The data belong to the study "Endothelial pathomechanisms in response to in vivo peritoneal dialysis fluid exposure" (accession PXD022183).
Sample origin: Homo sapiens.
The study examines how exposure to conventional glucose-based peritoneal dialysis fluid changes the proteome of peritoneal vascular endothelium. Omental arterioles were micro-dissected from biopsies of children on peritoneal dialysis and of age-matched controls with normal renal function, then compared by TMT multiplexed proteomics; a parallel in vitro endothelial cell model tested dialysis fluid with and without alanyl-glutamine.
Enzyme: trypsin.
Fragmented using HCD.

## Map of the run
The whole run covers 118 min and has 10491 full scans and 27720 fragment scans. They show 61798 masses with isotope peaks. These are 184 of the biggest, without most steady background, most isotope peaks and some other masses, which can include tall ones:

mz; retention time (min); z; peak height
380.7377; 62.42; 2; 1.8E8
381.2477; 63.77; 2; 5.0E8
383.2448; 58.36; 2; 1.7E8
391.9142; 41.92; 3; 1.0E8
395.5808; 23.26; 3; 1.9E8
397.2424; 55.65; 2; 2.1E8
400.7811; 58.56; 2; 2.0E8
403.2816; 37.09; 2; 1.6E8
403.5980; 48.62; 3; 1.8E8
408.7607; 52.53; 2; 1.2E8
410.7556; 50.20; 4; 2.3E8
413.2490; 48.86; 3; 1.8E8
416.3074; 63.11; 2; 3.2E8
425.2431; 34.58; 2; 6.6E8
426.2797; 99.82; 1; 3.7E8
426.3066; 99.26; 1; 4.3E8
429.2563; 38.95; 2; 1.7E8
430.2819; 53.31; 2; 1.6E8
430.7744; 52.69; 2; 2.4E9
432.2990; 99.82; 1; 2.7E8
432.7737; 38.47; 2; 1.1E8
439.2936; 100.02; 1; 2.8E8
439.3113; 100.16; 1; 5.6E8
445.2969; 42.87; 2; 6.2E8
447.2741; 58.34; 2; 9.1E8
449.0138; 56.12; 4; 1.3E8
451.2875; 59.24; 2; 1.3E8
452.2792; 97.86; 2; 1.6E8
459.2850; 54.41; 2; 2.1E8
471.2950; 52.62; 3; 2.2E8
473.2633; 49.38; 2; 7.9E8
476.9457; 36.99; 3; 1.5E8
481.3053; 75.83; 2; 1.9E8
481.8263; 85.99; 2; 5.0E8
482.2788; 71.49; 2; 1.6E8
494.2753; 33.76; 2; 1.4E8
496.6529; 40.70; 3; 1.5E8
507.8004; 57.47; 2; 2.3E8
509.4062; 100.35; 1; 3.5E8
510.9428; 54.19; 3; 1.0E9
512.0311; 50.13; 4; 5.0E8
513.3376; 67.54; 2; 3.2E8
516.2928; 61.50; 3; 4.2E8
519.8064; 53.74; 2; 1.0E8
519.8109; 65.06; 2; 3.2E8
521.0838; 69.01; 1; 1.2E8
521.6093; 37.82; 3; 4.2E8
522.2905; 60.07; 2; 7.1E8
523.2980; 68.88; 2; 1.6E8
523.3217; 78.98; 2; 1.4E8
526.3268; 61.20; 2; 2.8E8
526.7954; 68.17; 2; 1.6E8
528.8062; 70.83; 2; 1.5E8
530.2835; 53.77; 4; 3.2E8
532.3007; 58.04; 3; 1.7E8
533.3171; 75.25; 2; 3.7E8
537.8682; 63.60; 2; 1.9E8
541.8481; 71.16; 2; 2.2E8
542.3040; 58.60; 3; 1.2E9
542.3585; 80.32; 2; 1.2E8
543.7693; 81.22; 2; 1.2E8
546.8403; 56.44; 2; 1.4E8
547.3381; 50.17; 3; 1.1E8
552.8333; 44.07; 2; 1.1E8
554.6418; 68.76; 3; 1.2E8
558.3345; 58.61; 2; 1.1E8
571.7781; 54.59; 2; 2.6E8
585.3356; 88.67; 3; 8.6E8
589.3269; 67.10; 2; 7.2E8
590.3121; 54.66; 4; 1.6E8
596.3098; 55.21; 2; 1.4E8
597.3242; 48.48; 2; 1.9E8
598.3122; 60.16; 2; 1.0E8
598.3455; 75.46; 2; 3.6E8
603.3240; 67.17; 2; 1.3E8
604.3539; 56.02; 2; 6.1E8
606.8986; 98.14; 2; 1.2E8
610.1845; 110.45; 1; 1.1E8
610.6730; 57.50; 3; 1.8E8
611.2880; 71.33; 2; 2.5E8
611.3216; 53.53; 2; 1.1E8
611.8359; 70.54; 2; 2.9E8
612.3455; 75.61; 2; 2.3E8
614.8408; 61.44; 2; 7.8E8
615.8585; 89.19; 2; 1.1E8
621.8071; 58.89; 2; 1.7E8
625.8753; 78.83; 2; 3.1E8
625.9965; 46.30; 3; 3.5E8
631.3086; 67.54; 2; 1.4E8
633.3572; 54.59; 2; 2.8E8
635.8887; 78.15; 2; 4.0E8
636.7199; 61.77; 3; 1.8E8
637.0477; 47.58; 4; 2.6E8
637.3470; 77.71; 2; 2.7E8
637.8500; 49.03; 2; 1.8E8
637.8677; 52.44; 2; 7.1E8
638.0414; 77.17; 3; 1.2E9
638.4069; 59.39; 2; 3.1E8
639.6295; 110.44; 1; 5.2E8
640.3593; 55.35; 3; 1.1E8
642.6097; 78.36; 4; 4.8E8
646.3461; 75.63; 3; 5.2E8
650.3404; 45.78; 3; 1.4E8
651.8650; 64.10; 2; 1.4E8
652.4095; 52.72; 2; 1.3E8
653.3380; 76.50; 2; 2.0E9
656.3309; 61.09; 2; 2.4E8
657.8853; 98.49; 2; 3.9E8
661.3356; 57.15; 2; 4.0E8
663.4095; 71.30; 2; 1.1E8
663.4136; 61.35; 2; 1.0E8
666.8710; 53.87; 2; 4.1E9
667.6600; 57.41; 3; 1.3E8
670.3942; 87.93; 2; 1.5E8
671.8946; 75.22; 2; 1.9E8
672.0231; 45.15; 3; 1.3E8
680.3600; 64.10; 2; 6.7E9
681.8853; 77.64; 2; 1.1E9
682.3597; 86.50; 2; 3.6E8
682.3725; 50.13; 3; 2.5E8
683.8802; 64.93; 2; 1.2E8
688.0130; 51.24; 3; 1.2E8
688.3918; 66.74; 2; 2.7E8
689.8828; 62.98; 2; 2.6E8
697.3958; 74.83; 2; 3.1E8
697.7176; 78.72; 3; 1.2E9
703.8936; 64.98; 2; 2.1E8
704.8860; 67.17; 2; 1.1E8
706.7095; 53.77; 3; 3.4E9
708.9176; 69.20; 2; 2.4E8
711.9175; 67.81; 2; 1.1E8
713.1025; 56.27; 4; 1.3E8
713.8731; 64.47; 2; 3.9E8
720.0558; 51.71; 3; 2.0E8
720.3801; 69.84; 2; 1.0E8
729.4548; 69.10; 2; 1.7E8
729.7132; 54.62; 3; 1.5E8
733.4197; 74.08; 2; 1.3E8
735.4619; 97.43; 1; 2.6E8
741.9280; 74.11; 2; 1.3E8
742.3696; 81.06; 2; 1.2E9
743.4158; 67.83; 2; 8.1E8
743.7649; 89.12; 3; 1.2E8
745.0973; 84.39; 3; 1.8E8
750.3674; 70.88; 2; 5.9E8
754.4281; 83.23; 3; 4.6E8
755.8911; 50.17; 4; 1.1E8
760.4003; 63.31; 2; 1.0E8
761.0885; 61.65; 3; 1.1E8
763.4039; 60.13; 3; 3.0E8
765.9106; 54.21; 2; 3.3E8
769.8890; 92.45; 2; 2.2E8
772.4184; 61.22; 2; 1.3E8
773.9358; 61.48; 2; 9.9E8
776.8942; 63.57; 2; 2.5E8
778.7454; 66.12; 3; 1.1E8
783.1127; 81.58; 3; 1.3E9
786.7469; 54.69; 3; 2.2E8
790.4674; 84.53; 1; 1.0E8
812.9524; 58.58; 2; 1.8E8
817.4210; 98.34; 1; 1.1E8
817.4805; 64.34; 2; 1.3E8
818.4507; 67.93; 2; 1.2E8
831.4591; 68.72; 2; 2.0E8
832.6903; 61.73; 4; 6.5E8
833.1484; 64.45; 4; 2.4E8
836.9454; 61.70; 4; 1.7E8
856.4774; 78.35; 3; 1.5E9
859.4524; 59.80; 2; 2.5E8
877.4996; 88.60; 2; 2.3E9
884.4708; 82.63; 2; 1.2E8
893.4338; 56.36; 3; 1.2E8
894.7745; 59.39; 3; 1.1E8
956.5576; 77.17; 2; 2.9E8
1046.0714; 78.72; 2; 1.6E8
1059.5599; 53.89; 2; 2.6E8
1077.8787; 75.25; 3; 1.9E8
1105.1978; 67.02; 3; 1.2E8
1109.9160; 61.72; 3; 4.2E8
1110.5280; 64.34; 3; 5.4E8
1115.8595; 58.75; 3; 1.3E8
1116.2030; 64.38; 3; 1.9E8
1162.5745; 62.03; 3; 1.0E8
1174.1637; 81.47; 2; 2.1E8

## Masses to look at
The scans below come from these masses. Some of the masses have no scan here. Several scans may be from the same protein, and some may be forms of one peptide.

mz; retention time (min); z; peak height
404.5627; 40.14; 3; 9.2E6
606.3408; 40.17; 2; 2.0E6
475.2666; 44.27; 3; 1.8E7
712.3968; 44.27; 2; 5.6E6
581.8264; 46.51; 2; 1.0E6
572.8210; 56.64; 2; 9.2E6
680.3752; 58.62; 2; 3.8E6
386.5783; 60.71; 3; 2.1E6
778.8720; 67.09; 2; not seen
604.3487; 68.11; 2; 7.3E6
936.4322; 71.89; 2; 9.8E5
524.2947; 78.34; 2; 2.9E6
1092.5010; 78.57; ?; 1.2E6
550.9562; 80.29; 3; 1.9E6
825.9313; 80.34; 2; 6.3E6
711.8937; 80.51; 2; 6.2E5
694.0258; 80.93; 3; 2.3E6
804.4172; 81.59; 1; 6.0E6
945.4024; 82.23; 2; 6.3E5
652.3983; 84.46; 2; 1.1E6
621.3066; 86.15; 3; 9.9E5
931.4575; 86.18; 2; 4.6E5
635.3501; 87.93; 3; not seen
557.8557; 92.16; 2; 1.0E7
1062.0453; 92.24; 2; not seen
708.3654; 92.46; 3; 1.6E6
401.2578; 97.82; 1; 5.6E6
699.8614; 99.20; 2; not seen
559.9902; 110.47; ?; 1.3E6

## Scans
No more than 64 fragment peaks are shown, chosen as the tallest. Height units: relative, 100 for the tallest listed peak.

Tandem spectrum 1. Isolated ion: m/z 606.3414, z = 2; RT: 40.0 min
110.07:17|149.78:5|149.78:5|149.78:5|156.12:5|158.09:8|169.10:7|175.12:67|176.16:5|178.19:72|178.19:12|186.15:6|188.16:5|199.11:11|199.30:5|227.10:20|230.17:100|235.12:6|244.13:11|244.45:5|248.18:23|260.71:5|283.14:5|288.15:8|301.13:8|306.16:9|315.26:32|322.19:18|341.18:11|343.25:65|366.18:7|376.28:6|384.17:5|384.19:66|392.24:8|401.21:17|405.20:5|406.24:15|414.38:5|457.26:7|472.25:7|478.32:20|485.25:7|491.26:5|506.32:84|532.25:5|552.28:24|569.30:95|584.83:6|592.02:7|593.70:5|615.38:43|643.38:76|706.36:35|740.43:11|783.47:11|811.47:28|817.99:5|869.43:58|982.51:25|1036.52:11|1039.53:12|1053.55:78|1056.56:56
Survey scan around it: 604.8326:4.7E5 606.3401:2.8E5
Peaks accounted for:
- tag ion, 230.17
- y5, 569.30
- b2, 506.32
- b3, 643.38
- y1, 175.12
- y3-NH3, 384.19
- b1, 343.25
- y7, 869.43
- a3, 615.38
- y6, 706.36
- a1, 315.26
- b5, 811.47
- y5-NH3, 552.28
- internal-PE, 227.10
- a2, 478.32
- Imm-H, 110.07
- y3, 401.21
- b5(2+), 406.24
- a5, 783.47
- b4, 740.43
- internal-PE-CO, 199.11
- internal-HPA, 306.16
- y1-NH3, 158.09
- internal-YH, 301.13
- internal-PA, 169.10
- y4, 472.25
- internal-HP, 235.12
Leading candidate: (+229.16)-LYHPAPER [confident]

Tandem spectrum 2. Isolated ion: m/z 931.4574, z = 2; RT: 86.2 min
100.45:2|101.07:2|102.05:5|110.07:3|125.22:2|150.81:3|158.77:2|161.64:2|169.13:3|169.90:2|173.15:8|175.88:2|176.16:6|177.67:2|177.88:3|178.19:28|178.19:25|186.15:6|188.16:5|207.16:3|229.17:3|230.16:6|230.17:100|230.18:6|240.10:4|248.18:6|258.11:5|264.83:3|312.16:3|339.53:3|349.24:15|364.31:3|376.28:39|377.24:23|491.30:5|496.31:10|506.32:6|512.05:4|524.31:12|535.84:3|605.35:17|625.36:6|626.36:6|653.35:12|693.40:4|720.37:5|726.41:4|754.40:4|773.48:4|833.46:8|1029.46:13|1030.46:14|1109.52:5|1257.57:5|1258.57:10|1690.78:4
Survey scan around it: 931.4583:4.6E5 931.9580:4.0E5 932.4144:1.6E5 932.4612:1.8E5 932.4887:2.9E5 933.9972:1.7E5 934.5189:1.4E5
Peaks accounted for:
- tag ion, 230.17
- y1, 376.28
- b1, 377.24
- y3, 605.35
- a1, 349.24
- b6 13C, 1030.46
- b6, 1029.46
- b2, 524.31
- b3, 653.35
- a2, 496.31
- y5, 833.46
- a3, 625.36
- y2, 491.30
- y4, 720.37
- b8, 1257.57
- Imm-E, 102.05
- b4, 754.40
- a4, 726.41
Leading candidate: (+229.16)-FFETC(+57.02)DLDNDK(+229.16) [confident]

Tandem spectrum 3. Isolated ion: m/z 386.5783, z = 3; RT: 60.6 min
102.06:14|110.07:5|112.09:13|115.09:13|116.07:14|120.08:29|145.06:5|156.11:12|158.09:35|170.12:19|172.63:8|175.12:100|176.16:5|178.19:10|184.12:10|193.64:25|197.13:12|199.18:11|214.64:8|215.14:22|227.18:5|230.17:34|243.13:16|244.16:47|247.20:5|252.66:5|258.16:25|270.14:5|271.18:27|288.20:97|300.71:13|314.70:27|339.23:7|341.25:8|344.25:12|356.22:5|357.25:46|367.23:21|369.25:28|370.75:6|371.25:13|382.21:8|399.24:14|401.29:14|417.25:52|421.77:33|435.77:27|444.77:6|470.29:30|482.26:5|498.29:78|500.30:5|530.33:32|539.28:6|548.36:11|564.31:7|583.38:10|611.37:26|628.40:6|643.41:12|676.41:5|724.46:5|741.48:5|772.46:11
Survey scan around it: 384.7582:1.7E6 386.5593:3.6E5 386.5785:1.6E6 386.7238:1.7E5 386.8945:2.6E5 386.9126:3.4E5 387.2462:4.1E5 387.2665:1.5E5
Peaks accounted for:
- y1, 175.12
- y2, 288.20
- b2-NH3, 498.29
- y3, 417.25
- y1-NH3, 158.09
- tag ion, 230.17
- y4, 530.33
- y2-NH3, 271.18
- b3(2+), 314.70
- b5(2+), 435.77
- b3-NH3, 611.37
- b2(2+), 258.16
- b1(2+), 193.64
- internal-EL-CO, 215.14
- internal-EL, 243.13
- Imm-E, 102.06
- y3-H2O, 399.24
- Imm-R-NH3, 112.09
- b4(2+), 371.25
- y5, 643.41
- y6, 772.46
- internal-LI-CO, 199.18
- b3, 628.40
- internal-ELI, 356.22
- internal-LI, 227.18
- b4-NH3, 724.46
- b4, 741.48
Leading candidate: (+229.16)-RELIELR [leaning] / (+229.16)-RELLELR [doubtful]

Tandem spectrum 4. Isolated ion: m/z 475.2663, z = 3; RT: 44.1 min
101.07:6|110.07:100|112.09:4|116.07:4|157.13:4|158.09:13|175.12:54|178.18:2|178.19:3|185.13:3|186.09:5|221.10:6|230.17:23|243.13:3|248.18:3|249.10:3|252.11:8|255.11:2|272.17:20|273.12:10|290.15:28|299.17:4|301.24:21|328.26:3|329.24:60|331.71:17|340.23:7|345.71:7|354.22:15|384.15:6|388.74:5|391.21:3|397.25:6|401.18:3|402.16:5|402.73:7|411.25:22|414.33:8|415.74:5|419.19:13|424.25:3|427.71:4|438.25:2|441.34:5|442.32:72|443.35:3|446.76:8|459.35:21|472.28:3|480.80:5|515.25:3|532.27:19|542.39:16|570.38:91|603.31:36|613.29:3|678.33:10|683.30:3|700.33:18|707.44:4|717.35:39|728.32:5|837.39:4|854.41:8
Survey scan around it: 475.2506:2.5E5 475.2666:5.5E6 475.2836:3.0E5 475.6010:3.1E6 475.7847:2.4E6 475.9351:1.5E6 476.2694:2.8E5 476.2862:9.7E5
Peaks accounted for:
- Imm-H, 110.07
- b3, 570.38
- b2, 442.32
- b1, 329.24
- y1, 175.12
- y6, 717.35
- y5, 603.31
- y2, 290.15
- tag ion, 230.17
- b5(2+), 411.25
- a1, 301.24
- y4, 532.27
- y6-NH3, 700.33
- a3, 542.39
- b4(2+), 354.22
- y3, 419.19
- y1-NH3, 158.09
- y2-NH3, 273.12
- a2, 414.33
- b6(2+), 446.76
- y7, 854.41
- internal-HN, 252.11
- b5-NH3(2+), 402.73
- b4-NH3(2+), 345.71
- Imm-Q, 101.07
- internal-NA, 186.09
- y3-NH3, 402.16
- b4, 707.44
- y7(2+), 427.71
- internal-AL-CO, 157.13
- Imm-R-NH3, 112.09
- y7-NH3, 837.39
- internal-NAL, 299.17
- internal-AL, 185.13
- y4-NH3, 515.25
- y3-H2O, 401.18
- internal-LE, 243.13
- b6-NH3(2+), 438.25
Leading candidate: (+229.16)-VIQHNALEDR [confident]

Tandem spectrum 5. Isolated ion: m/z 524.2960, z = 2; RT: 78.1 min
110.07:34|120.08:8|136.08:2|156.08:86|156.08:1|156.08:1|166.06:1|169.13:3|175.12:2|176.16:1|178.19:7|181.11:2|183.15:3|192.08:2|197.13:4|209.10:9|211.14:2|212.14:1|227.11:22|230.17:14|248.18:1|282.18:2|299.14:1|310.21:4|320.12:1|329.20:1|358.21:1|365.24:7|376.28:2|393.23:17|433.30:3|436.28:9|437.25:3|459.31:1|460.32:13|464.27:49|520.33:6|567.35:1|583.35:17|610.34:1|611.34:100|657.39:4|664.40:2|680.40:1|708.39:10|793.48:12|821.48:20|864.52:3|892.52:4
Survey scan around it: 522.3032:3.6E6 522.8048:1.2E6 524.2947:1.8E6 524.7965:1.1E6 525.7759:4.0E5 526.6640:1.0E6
Peaks accounted for:
- b3, 611.34
- y1, 156.08
- b2, 464.27
- Imm-H, 110.07
- y2, 227.11
- b5, 821.48
- a3, 583.35
- b1, 393.23
- tag ion, 230.17
- a5, 793.48
- b4, 708.39
- y2-H2O, 209.10
- a2, 436.28
- Imm-F, 120.08
- a1, 365.24
- b6, 892.52
- y4, 437.25
- a6, 864.52
- internal-PL-CO, 183.15
- internal-PL, 211.14
- Imm-Y, 136.08
- internal-PLA, 282.18
- a4, 680.40
- internal-FPL, 358.21
Leading candidate: (+229.16)-YAFPLAH [confident]

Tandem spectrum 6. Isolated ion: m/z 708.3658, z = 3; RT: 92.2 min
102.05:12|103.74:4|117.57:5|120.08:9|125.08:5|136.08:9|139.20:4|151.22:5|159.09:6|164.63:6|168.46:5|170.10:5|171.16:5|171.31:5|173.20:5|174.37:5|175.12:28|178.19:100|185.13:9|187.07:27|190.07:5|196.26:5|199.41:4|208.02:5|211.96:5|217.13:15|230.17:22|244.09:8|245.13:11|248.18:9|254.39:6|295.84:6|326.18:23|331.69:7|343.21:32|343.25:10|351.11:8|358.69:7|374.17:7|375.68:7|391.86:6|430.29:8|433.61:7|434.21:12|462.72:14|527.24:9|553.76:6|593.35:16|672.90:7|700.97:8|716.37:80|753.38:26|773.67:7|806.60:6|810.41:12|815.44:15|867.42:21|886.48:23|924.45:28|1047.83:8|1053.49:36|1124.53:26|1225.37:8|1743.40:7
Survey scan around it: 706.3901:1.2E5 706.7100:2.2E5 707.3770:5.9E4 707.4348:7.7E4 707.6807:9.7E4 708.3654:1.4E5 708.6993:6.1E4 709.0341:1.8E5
Peaks accounted for:
- y6, 716.37
- b8, 1053.49
- y3, 343.21
- b7, 924.45
- y1, 175.12
- internal-GE, 187.07
- b4, 753.38
- b9, 1124.53
- y3-NH3, 326.18
- y8, 886.48
- tag ion, 230.17
- b6, 867.42
- b3, 593.35
- y7, 815.44
- internal-PF-CO, 217.13
- Imm-E, 102.05
- b5, 810.41
- internal-PF, 245.13
- b1, 343.25
- Imm-Y, 136.08
- Imm-F, 120.08
- internal-AL, 185.13
- internal-GGE, 244.09
- b2, 430.29
- y6(2+), 358.69
- internal-PFE, 374.17
Leading candidate: (+229.16)-LSYC(+57.02)GGGEALAVPFEPAR [confident]

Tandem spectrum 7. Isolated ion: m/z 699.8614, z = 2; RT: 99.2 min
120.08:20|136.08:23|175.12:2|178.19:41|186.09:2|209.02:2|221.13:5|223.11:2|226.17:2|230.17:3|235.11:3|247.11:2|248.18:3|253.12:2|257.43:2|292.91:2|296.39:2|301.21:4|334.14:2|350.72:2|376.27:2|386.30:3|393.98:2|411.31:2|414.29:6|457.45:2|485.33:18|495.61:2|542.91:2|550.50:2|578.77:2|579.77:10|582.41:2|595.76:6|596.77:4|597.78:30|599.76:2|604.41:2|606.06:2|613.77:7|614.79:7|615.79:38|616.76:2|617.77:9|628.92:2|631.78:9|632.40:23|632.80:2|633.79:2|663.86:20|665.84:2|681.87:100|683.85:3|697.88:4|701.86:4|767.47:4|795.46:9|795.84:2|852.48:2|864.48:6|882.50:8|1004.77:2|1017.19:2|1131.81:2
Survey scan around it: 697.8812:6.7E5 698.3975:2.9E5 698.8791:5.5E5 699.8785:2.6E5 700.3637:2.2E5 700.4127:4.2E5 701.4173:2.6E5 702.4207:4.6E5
Peaks accounted for:
- b4, 632.40
- Imm-Y, 136.08
- Imm-F, 120.08
- b3, 485.33
- b5, 795.46
- b6, 882.50
- b6-H2O, 864.48
- b2, 414.29
- a5, 767.47
- b1, 301.21
- tag ion, 230.17
- y2-H2O, 235.11
- a2, 386.30
- y2, 253.12
- a4, 604.41
Leading candidate: (+229.16)-AIAFYSYTFS [confident]

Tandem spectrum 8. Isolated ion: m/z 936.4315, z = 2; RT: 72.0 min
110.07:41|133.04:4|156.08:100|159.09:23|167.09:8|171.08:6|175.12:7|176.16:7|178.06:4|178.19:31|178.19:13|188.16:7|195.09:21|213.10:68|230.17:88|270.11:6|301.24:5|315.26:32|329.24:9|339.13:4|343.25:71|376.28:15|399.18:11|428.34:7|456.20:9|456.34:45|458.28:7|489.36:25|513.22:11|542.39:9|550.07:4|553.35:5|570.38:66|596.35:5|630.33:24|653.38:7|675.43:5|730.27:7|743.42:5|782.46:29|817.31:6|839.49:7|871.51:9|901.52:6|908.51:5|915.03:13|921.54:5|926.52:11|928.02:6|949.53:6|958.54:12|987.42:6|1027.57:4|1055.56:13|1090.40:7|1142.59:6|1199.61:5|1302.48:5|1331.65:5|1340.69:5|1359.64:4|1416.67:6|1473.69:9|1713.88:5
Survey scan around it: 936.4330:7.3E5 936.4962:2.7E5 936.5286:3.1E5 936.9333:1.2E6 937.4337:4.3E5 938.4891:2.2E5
Peaks accounted for:
- y1, 156.08
- tag ion, 230.17
- b1, 343.25
- y2, 213.10
- b3, 570.38
- b2, 456.34
- Imm-H, 110.07
- a1, 315.26
- b5, 782.46
- Imm-W, 159.09
- y2-H2O, 195.09
- b8, 1055.56
- y3, 399.18
- y5, 513.22
- b7, 926.52
- a3, 542.39
- y4, 456.20
- b13, 1473.69
- y11, 1090.40
- y7, 730.27
- b6, 839.49
- a2, 428.34
- internal-PDG, 270.11
- y8, 817.31
- b12, 1416.67
- b9, 1142.59
- y13, 1302.48
- a11, 1331.65
- b7-H2O, 908.51
- b10, 1199.61
- a8, 1027.57
- b11, 1359.64
- Imm-C(cam), 133.04
Leading candidate: (+229.16)-LINPDGSESGC(+57.02)GGWGH [confident]

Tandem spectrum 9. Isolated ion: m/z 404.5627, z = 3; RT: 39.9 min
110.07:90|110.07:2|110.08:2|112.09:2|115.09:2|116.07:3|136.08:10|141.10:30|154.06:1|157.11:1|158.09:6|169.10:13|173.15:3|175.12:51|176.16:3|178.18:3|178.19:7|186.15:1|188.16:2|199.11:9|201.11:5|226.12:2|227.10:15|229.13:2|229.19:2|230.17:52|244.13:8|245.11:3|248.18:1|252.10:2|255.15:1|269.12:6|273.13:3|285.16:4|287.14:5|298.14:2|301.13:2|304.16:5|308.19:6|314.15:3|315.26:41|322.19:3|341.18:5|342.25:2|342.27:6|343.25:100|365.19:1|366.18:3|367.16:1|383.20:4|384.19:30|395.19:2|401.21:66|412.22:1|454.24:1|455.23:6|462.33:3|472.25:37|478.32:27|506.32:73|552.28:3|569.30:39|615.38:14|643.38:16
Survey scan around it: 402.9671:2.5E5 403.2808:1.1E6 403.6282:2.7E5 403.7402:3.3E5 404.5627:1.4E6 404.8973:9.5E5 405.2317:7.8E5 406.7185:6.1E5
The same neutral mass as scan 1, at another charge and at about the same time. Recurring here: that scan's b1, b2, b3, y1, y3, y4 and y5.
Peaks accounted for:
- b1, 343.25
- Imm-H, 110.07
- b2, 506.32
- y3, 401.21
- tag ion, 230.17
- y1, 175.12
- a1, 315.26
- y5, 569.30
- y4, 472.25
- y3-NH3, 384.19
- internal-PA-CO, 141.10
- a2, 478.32
- b3, 643.38
- internal-PE, 227.10
- a3, 615.38
- internal-PA, 169.10
- Imm-Y, 136.08
- internal-PE-CO, 199.11
- y4-NH3, 455.23
- y1-NH3, 158.09
- y2-NH3, 287.14
- y3(2+), 201.11
- y2, 304.16
- y3-H2O, 383.20
- y5(2+), 285.16
- internal-YH-CO, 273.13
- b3(2+), 322.19
- y5-NH3, 552.28
- internal-APE, 298.14
- Imm-R-NH3, 112.09
- internal-PAPE, 395.19
- internal-YH, 301.13
- y1-H2O, 157.11
- y4-H2O, 454.24
Leading candidate: (+229.16)-LYHPAPER [confident]

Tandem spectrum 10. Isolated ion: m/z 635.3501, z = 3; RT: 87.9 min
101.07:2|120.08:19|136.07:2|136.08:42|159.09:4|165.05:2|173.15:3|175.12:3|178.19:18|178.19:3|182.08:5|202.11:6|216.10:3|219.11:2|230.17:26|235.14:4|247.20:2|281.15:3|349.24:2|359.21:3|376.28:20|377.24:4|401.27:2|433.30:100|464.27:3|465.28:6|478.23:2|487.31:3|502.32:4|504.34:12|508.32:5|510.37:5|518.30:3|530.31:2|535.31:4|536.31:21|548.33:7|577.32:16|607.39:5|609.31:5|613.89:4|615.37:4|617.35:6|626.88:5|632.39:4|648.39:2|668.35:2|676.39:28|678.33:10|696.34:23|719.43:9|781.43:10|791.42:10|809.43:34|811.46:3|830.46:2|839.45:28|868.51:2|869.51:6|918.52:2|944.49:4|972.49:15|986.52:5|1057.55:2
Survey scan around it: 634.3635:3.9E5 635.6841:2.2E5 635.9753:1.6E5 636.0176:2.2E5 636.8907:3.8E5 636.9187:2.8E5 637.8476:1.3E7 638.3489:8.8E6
Peaks accounted for:
- Imm-Y, 136.08
- b5, 839.45
- b4, 676.39
- tag ion, 230.17
- y1, 376.28
- Imm-F, 120.08
- b3, 577.32
- y2, 504.34
- y4, 719.43
- b6, 986.52
- b1, 377.24
- y3-NH3, 615.37
- y3, 632.39
- a5, 811.46
- y2-NH3, 487.31
- b7, 1057.55
- a1, 349.24
- a4, 648.39
- y5-NH3, 830.46
- Imm-Q, 101.07
- y6, 918.52
Leading candidate: (+229.16)-FAEVYFAQSQQK(+229.16) [confident]

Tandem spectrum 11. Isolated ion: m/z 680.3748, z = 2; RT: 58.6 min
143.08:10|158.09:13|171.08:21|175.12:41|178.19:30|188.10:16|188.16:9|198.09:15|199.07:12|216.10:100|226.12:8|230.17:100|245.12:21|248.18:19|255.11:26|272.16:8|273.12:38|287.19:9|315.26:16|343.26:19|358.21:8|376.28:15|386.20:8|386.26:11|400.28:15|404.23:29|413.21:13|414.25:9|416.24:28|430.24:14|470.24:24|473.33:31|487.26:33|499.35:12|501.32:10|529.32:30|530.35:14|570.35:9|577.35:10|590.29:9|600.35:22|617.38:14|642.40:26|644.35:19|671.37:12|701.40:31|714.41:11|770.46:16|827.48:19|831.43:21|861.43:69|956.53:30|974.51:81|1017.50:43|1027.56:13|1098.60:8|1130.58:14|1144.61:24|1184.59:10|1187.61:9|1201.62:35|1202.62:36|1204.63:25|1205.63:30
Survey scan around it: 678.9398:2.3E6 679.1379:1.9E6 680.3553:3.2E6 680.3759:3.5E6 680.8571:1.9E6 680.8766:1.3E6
Peaks accounted for:
- tag ion, 230.17
- y10, 1017.50
- y1, 175.12
- b3, 529.32
- b7, 956.53
- y4, 404.23
- b4, 642.40
- y8, 831.43
- y2-NH3, 245.12
- b1, 343.26
- b6, 827.48
- b5, 770.46
- a1, 315.26
- b2, 400.28
- y1-NH3, 158.09
- b8, 1027.56
- precursor-H2O(2+), 671.37
- a3, 501.32
- y6, 590.29
- b9, 1098.60
Leading candidate: (+229.16)-LGELQGEAASR [confident]

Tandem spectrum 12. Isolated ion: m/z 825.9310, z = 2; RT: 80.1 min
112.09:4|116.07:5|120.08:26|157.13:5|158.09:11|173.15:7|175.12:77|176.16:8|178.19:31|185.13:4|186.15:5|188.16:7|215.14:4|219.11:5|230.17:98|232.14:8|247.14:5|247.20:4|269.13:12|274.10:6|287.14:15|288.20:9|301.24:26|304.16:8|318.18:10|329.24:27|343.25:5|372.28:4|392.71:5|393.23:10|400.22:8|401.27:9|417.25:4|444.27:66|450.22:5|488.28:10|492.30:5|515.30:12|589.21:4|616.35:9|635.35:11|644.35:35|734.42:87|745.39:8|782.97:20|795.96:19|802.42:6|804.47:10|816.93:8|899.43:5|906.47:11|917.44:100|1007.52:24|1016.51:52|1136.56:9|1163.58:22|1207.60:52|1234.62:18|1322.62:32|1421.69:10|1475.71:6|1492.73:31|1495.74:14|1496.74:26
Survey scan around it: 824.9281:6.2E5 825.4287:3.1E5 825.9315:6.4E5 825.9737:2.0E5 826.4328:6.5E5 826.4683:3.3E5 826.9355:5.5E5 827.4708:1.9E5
Peaks accounted for:
- b7, 917.44
- tag ion, 230.17
- y6, 734.42
- y1, 175.12
- b2, 444.27
- y11, 1207.60
- b8, 1016.51
- b4, 644.35
- y12, 1322.62
- b1, 329.24
- a1, 301.24
- Imm-F, 120.08
- y9, 1007.52
- b9, 1163.58
- b10, 1234.62
- y2-NH3, 287.14
- b3, 515.30
- y1-NH3, 158.09
- y8, 906.47
- y5, 635.35
- internal-VFA, 318.18
- y4, 488.28
- a4, 616.35
- y10, 1136.56
- b5, 745.39
- y2, 304.16
- precursor-H2O(2+), 816.93
- y3-NH3, 400.22
- internal-TGD, 274.10
- b6, 802.42
- internal-VF, 247.14
- internal-FA, 219.11
- b7-H2O, 899.43
- internal-AI-CO, 157.13
- y3, 417.25
- Imm-R-NH3, 112.09
- internal-AI, 185.13
Leading candidate: (+229.16)-VDAETGDVFAIER [confident]

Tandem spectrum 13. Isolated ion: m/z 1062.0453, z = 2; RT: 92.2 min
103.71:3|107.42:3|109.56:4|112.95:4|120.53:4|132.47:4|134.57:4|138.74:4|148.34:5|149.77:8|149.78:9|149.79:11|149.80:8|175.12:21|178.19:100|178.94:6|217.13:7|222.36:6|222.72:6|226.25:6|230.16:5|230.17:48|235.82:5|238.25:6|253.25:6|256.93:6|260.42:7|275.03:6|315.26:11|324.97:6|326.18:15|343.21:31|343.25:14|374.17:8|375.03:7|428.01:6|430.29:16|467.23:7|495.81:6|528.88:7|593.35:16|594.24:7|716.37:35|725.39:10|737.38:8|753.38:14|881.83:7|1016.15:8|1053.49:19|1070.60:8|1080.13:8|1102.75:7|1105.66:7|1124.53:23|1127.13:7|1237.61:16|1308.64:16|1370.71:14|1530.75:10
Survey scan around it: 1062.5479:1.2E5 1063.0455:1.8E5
The same neutral mass as scan 6, at another charge and at about the same time. Recurring here: that scan's b2, b3, b4, b8, b9, y1, y3 and y6.
Peaks accounted for:
- tag ion, 230.17
- y6, 716.37
- y3, 343.21
- b9, 1124.53
- y1, 175.12
- b8, 1053.49
- b10, 1237.61
- b2, 430.29
- b11, 1308.64
- b3, 593.35
- y3-NH3, 326.18
- b4, 753.38
- b1, 343.25
- y14, 1370.71
- a1, 315.26
- y15, 1530.75
- a4, 725.39
- internal-PFE, 374.17
- y10, 1070.60
Leading candidate: (+229.16)-LSYC(+57.02)GGGEALAVPFEPAR [confident]

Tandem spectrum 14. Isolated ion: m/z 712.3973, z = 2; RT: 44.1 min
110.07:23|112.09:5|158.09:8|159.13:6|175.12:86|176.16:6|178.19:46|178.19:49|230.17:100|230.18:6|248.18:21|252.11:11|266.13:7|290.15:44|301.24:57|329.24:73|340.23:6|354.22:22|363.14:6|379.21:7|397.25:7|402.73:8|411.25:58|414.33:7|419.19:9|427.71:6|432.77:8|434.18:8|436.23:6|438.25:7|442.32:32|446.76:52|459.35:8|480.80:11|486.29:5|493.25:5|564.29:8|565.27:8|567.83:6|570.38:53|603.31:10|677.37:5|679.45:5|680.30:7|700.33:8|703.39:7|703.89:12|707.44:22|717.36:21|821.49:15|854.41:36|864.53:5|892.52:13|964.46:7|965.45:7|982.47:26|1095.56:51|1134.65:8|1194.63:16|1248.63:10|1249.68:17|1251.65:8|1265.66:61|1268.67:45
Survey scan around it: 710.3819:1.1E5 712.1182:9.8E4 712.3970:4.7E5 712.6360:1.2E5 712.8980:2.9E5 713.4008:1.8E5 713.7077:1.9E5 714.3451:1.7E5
Same neutral mass as scan 4, in a different charge state and at about the same time. Recurring here: scan 4's b6(2+), y1, y2, y3, y5, y6, y7 and y7(2+).
Peaks accounted for:
- tag ion, 230.17
- y1, 175.12
- b1, 329.24
- b5(2+), 411.25
- a1, 301.24
- b3, 570.38
- b6(2+), 446.76
- y9, 1095.56
- y2, 290.15
- y7, 854.41
- b2, 442.32
- y8, 982.47
- Imm-H, 110.07
- b4, 707.44
- y6, 717.36
- b9, 1249.68
- b5, 821.49
- b6, 892.52
- precursor-NH3(2+), 703.89
- internal-HN, 252.11
- y5, 603.31
- y3, 419.19
- y1-NH3, 158.09
- b5-NH3(2+), 402.73
- b8, 1134.65
- y6-NH3, 700.33
- internal-IQH, 379.21
- b6-NH3(2+), 438.25
- y8-NH3, 965.45
- precursor-H2O(2+), 703.39
- internal-QH, 266.13
- y8-H2O, 964.46
- a2, 414.33
- y7(2+), 427.71
- internal-HNAL, 436.23
- b8(2+), 567.83
- internal-IQHN, 493.25
- Imm-R-NH3, 112.09
- a4, 679.45
- a6, 864.53
Leading candidate: (+229.16)-VIQHNALEDR [confident]

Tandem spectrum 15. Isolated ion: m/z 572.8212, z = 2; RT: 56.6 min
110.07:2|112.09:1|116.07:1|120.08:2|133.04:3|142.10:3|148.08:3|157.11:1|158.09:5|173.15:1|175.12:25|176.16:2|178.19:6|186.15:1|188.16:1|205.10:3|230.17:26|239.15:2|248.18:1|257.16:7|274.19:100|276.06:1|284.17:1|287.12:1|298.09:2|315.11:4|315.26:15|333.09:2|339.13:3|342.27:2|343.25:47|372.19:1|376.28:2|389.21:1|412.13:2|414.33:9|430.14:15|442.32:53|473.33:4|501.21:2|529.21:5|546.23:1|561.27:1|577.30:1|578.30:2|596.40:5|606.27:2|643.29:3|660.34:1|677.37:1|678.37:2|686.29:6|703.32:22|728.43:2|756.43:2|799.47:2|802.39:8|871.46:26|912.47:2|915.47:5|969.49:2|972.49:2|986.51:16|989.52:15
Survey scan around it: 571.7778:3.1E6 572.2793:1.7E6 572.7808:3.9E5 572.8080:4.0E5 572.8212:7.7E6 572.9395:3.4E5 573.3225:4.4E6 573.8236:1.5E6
Peaks accounted for:
- y2, 274.19
- b2, 442.32
- b1, 343.25
- tag ion, 230.17
- b6, 871.46
- y1, 175.12
- y6, 703.32
- internal-PGC(+57.02)D, 430.14
- a1, 315.26
- a2, 414.33
- y7, 802.39
- y2-NH3, 257.16
- y6-NH3, 686.29
- internal-PGC(+57.02)DV, 529.21
- y1-NH3, 158.09
- b4, 596.40
- internal-PGC(+57.02), 315.11
- Imm-C(cam), 133.04
- b5, 756.43
- internal-GC(+57.02)D, 333.09
- y5, 606.27
- a5, 728.43
- Imm-R-NH3, 112.09
- y3-NH3, 372.19
- y3, 389.21
- internal-C(+57.02)D, 276.06
- y1-H2O, 157.11
Leading candidate: (+229.16)-LVPGC(+57.02)DVR [confident]

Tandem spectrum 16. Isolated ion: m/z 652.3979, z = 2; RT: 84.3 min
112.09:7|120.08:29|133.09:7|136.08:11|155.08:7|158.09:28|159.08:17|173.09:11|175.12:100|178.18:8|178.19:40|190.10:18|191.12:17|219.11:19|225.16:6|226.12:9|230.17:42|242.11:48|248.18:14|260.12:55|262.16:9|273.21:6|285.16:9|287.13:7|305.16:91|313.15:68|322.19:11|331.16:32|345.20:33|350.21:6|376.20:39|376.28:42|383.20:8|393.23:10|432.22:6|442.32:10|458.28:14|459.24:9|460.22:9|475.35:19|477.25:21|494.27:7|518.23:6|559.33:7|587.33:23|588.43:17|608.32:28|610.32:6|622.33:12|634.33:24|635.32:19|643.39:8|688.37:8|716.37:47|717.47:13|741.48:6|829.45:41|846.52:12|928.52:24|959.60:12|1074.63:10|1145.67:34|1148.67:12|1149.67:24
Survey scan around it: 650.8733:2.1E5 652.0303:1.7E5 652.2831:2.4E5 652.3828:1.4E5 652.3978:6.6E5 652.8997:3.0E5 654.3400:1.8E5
Peaks accounted for:
- b4, 716.37
- tag ion, 230.17
- y1, 376.28
- b5, 829.45
- b1, 345.20
- b6, 928.52
- b3, 587.33
- y2, 475.35
- y3, 588.43
- b2, 458.28
- y4, 717.47
- y6, 959.60
- y5, 846.52
- precursor-H2O(2+), 643.39
- a4, 688.37
- a3, 559.33
Leading candidate: (+229.16)-DLEELVK(+229.16) [doubtful] / (+229.16)-DIEEIVK(+229.16) [doubtful] / (+229.16)-DLEEIVK(+229.16) [doubtful]

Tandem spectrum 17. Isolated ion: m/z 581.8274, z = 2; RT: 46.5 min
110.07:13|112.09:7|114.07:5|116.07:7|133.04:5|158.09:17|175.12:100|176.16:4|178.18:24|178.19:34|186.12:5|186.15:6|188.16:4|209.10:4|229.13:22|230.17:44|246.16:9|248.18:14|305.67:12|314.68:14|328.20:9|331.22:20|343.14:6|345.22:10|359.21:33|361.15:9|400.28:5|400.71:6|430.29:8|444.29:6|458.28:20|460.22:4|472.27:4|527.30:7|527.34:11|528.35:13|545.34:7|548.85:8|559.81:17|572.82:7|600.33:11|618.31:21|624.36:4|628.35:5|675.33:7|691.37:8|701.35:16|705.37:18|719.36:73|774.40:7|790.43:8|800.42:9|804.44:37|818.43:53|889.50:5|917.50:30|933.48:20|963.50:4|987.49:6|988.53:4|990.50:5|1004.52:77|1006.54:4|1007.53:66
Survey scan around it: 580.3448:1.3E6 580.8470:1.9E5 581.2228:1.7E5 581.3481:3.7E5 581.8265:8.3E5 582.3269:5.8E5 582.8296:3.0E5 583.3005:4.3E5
Peaks accounted for:
- y1, 175.12
- b4, 719.36
- b5, 818.43
- tag ion, 230.17
- y7, 804.44
- b1, 359.21
- b6, 917.50
- y2-NH3, 229.13
- b3, 618.31
- b2, 458.28
- a1, 331.22
- y6, 705.37
- y1-NH3, 158.09
- b4-H2O, 701.35
- y3, 345.22
- internal-VC(+57.02)T, 361.15
- y2, 246.16
- b5-H2O, 800.42
- y3-NH3, 328.20
- a5, 790.43
- a2, 430.29
- a4, 691.37
- precursor-H2O(2+), 572.82
- y5, 545.34
- Imm-R-NH3, 112.09
- internal-VC(+57.02)T-H2O, 343.14
- y4, 444.29
- a6, 889.50
- Imm-C(cam), 133.04
- internal-VC(+57.02)TV, 460.22
- b7, 988.53
Leading candidate: (+229.16)-EVC(+57.02)TVVAR [confident]

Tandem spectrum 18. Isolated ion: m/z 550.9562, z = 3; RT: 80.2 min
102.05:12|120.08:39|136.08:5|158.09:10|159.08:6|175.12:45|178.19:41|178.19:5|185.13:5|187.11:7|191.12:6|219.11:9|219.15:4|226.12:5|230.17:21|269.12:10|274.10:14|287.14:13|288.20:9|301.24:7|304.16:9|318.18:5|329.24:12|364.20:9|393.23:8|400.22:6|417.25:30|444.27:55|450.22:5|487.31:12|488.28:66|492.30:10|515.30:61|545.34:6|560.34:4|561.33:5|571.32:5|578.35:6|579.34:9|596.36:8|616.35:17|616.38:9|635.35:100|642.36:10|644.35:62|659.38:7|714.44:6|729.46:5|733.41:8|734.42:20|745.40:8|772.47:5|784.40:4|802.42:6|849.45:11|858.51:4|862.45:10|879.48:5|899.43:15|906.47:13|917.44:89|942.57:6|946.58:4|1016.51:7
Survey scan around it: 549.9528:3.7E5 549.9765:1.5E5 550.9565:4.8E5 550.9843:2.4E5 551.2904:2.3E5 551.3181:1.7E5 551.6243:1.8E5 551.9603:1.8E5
The same neutral mass as scan 12, at another charge and at about the same time. The peaks in common include that scan's b8, y1, y2, y3, y4, y5, y6 and y8.
Peaks accounted for:
- y5, 635.35
- b7, 917.44
- y4, 488.28
- b4, 644.35
- b3, 515.30
- b2, 444.27
- y1, 175.12
- Imm-F, 120.08
- y3, 417.25
- tag ion, 230.17
- y6, 734.42
- a4, 616.35
- b7-H2O, 899.43
- internal-TGD, 274.10
- y8, 906.47
- y2-NH3, 287.14
- a3, 487.31
- b1, 329.24
- Imm-E, 102.05
- y7, 849.45
- y1-NH3, 158.09
- internal-FA, 219.11
- y2, 304.16
- b5, 745.40
- b8, 1016.51
- a1, 301.24
- internal-FA-CO, 191.12
- internal-TG, 159.08
- b6, 802.42
- y3-NH3, 400.22
- internal-AI, 185.13
- y5(2+), 318.18
- b6-H2O, 784.40
Leading candidate: (+229.16)-VDAETGDVFAIER [confident]

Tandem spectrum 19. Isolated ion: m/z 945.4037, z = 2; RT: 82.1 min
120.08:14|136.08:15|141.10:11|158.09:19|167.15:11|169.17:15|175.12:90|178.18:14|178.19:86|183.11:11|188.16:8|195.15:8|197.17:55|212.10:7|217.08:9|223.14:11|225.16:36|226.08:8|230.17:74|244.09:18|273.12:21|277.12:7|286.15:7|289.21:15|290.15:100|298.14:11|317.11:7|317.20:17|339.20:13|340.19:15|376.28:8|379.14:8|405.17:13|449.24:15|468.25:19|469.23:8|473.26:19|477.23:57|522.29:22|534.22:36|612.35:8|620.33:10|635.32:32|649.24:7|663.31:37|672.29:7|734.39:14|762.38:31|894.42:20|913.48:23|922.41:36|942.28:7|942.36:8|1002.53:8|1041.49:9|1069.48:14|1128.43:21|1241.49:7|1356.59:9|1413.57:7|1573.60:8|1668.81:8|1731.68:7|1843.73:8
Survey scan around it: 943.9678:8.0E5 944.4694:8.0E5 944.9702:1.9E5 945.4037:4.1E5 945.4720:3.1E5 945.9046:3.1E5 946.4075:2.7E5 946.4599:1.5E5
Peaks accounted for:
- y2, 290.15
- y1, 175.12
- tag ion, 230.17
- b2, 477.23
- b3, 663.31
- y4, 534.22
- b5, 922.41
- a3, 635.32
- b4, 762.38
- y9, 1128.43
- y2-NH3, 273.12
- a5, 894.42
- y1-NH3, 158.09
- b1, 317.20
- a2, 449.24
- a1, 289.21
- b6, 1069.48
- Imm-F, 120.08
- a4, 734.39
- y3, 405.17
- b9, 1356.59
- a6, 1041.49
- internal-TD, 217.08
- y12, 1573.60
- internal-C(+57.02)FA, 379.14
- y5, 649.24
- y11, 1413.57
Leading candidate: (+229.16)-SC(+57.02)WVC(+57.02)FATDEDDR [confident]

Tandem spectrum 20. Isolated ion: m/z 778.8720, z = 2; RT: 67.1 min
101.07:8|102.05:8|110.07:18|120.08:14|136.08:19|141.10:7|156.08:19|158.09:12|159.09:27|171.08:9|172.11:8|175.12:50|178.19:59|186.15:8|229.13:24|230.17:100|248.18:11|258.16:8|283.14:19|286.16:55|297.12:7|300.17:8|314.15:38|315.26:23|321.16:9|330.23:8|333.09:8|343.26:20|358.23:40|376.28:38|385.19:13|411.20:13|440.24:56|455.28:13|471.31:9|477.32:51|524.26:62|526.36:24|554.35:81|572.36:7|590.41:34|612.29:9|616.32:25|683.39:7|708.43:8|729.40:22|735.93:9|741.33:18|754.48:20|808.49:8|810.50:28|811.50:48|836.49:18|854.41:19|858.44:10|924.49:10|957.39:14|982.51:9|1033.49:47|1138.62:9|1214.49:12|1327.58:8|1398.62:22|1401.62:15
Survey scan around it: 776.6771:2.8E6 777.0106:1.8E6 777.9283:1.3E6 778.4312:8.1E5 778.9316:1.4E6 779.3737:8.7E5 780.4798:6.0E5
Peaks accounted for:
- tag ion, 230.17
- y3, 524.26
- y1, 175.12
- b7, 1033.49
- Imm-W, 159.09
- a1, 315.26
- b1, 343.26
- Imm-Y, 136.08
- y7, 957.39
- y1-NH3, 158.09
- y9, 1214.49
- b2, 471.31
- y2-NH3, 321.16
- Imm-Q, 101.07
- Imm-E, 102.05
- internal-C(+57.02)GD, 333.09
- b4-H2O, 683.39
- a3, 572.36
Leading candidate: (+229.16)-IQETC(+57.02)GDWYR [confident]

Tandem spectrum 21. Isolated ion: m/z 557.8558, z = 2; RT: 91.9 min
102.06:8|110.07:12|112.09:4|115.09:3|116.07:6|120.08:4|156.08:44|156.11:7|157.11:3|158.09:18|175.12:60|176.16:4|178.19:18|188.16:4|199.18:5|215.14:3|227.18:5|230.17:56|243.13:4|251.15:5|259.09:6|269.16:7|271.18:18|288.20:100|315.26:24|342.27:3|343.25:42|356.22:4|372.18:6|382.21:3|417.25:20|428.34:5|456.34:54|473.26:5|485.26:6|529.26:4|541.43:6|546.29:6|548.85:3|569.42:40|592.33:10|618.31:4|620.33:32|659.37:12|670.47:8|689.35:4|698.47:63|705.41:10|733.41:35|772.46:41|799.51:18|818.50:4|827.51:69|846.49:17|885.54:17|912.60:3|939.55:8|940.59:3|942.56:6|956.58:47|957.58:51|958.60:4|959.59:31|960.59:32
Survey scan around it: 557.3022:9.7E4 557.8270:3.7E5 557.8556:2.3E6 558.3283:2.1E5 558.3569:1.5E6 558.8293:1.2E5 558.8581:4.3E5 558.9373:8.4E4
Peaks accounted for:
- y2, 288.20
- b5, 827.51
- b4, 698.47
- y1, 175.12
- tag ion, 230.17
- b2, 456.34
- b1, 343.25
- y6, 772.46
- b3, 569.42
- a1, 315.26
- y3, 417.25
- y2-NH3, 271.18
- y1-NH3, 158.09
- a5, 799.51
- y5, 659.37
- a4, 670.47
- Imm-E, 102.06
- internal-IEE, 372.18
- internal-EE, 259.09
- y4, 546.29
- a3, 541.43
- internal-LIEE, 485.26
- internal-LI, 227.18
- internal-LI-CO, 199.18
- a2, 428.34
- internal-IE, 243.13
- internal-LIE, 356.22
- y4-NH3, 529.26
- Imm-R-NH3, 112.09
- precursor-H2O(2+), 548.85
- b6, 940.59
- internal-IE-CO, 215.14
- a6, 912.60
- y1-H2O, 157.11
Leading candidate: (+229.16)-ILIEELR [leaning] / (+229.16)-LILEELR [doubtful] / (+229.16)-LLLEELR [doubtful]

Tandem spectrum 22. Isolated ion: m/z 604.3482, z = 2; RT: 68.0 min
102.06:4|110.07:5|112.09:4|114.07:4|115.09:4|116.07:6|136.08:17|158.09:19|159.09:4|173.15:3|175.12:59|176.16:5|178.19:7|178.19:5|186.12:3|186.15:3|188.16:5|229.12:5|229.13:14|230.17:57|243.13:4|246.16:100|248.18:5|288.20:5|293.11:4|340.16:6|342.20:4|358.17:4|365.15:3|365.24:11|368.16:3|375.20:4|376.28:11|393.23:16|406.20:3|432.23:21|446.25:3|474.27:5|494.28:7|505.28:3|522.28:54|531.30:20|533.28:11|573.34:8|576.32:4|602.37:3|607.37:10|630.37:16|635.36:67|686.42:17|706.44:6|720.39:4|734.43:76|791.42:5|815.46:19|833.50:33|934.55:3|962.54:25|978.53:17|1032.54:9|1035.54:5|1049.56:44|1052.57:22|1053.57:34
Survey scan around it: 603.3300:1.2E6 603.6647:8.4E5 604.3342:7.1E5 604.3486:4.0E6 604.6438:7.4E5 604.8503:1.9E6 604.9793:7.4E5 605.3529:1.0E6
Peaks accounted for:
- y2, 246.16
- b4, 734.43
- b3, 635.36
- y1, 175.12
- tag ion, 230.17
- b2, 522.28
- b5, 833.50
- b6, 962.54
- y1-NH3, 158.09
- y7, 815.46
- Imm-Y, 136.08
- y6, 686.42
- b1, 393.23
- y2-NH3, 229.13
- a1, 365.24
- a3, 607.37
- y5, 573.34
- a2, 494.28
- a4, 706.44
- internal-VE, 229.12
- y4, 474.27
- Imm-R-NH3, 112.09
- Imm-E, 102.06
- internal-EIV, 342.20
- y3, 375.20
- y3-NH3, 358.17
- internal-EI, 243.13
- a6, 934.55
Leading candidate: (+229.16)-YEIVVEAR [confident]

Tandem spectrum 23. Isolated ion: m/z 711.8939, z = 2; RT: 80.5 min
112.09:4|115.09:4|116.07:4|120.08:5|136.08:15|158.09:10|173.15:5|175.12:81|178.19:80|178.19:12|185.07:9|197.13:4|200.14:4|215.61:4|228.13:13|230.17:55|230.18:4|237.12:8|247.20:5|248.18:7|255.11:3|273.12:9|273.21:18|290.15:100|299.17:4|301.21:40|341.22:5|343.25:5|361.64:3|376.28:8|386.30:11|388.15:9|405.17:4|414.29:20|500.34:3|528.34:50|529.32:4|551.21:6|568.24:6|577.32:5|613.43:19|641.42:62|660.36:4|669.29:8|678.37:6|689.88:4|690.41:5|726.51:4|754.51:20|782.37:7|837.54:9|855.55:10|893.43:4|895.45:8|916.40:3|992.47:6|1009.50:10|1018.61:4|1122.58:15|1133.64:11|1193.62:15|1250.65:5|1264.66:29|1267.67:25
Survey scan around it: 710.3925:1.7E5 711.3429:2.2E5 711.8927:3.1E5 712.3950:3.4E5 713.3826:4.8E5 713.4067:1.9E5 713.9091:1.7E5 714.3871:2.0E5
Peaks accounted for:
- y2, 290.15
- y1, 175.12
- b4, 641.42
- tag ion, 230.17
- b3, 528.34
- b1, 301.21
- b5, 754.51
- b2, 414.29
- a4, 613.43
- a1, 273.21
- Imm-Y, 136.08
- y9, 1122.58
- internal-IN, 228.13
- a2, 386.30
- b8, 1133.64
- b6, 855.55
- y8, 1009.50
- y1-NH3, 158.09
- y3-NH3, 388.15
- y2-NH3, 273.12
- b6-H2O, 837.54
- y5, 669.29
- y7, 895.45
- y6, 782.37
- y8-NH3, 992.47
- y4-NH3, 551.21
- y4, 568.24
- internal-INL, 341.22
- Imm-R-NH3, 112.09
- a5, 726.51
- b7, 1018.61
- y3, 405.17
- internal-IN-CO, 200.14
- a3, 500.34
Leading candidate: (+229.16)-AINLITYDDR [confident]

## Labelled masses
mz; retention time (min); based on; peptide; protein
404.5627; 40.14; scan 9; (+229.16)-LYHPAPER; C8orf82
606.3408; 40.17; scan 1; (+229.16)-LYHPAPER; C8orf82
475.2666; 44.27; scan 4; (+229.16)-VIQHNALEDR; OPA1
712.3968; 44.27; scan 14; (+229.16)-VIQHNALEDR; OPA1
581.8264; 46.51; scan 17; (+229.16)-EVC(+57.02)TVVAR; HK2
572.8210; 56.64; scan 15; (+229.16)-LVPGC(+57.02)DVR; HK2
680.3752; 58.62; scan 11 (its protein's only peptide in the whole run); (+229.16)-LGELQGEAASR; GOLGA3 (rests on one peptide)
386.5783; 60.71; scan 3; (+229.16)-RELIELR (I or L uncertain); TFG (or a close relative)
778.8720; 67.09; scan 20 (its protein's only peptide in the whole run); (+229.16)-IQETC(+57.02)GDWYR; DOCK2 (rests on one peptide)
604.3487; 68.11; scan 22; (+229.16)-YEIVVEAR; CDH5
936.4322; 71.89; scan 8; (+229.16)-LINPDGSESGC(+57.02)GGWGH; NAGK
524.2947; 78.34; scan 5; (+229.16)-YAFPLAH; MTM1
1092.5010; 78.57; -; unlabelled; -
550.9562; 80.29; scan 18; (+229.16)-VDAETGDVFAIER; CDH5
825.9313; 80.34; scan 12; (+229.16)-VDAETGDVFAIER; CDH5
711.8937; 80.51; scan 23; (+229.16)-AINLITYDDR; DDX6
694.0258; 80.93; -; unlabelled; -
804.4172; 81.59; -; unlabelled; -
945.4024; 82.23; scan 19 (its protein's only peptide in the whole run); (+229.16)-SC(+57.02)WVC(+57.02)FATDEDDR; MARCHF5 (rests on one peptide)
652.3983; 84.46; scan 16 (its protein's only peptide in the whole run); (+229.16)-DLEELVK(+229.16) (I or L uncertain); CPN2 (or a close relative) (rests on one peptide)
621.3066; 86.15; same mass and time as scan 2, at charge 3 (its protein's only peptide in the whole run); (+229.16)-FFETC(+57.02)DLDNDK(+229.16); SPARC (rests on one peptide)
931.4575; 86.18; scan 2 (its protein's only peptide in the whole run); (+229.16)-FFETC(+57.02)DLDNDK(+229.16); SPARC (rests on one peptide)
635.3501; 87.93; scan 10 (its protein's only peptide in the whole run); (+229.16)-FAEVYFAQSQQK(+229.16); MLEC (rests on one peptide)
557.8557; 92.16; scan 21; (+229.16)-ILIEELR (I or L uncertain); NAGK (or a close relative)
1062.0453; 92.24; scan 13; (+229.16)-LSYC(+57.02)GGGEALAVPFEPAR; C8orf82
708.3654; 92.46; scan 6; (+229.16)-LSYC(+57.02)GGGEALAVPFEPAR; C8orf82
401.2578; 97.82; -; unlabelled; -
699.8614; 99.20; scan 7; (+229.16)-AIAFYSYTFS; NAGK
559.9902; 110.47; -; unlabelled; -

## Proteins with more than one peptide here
- Scans 1, 6, 9 and 13: 2 peptides of UPF0598 protein C8orf82 (C8orf82, Q6P1X6). These scans cover residues 127-144 and 154-161 of its 216 residues.
- Scans 7, 8 and 21: 3 peptides of N-acetyl-D-glucosamine kinase (NAGK, Q9UJ70). These scans cover residues 86-92, 133-148 and 335-344 of its 344 residues. 1 of the peptides could also come from a close relative.
- Scans 12, 18 and 22: 2 peptides of Cadherin-5 (CDH5, P33151). These scans cover residues 95-107 and 223-230 of its 784 residues.
- Scans 15 and 17: 2 peptides of Hexokinase-2 (HK2, P52789). These scans cover residues 434-441 and 821-828 of its 917 residues.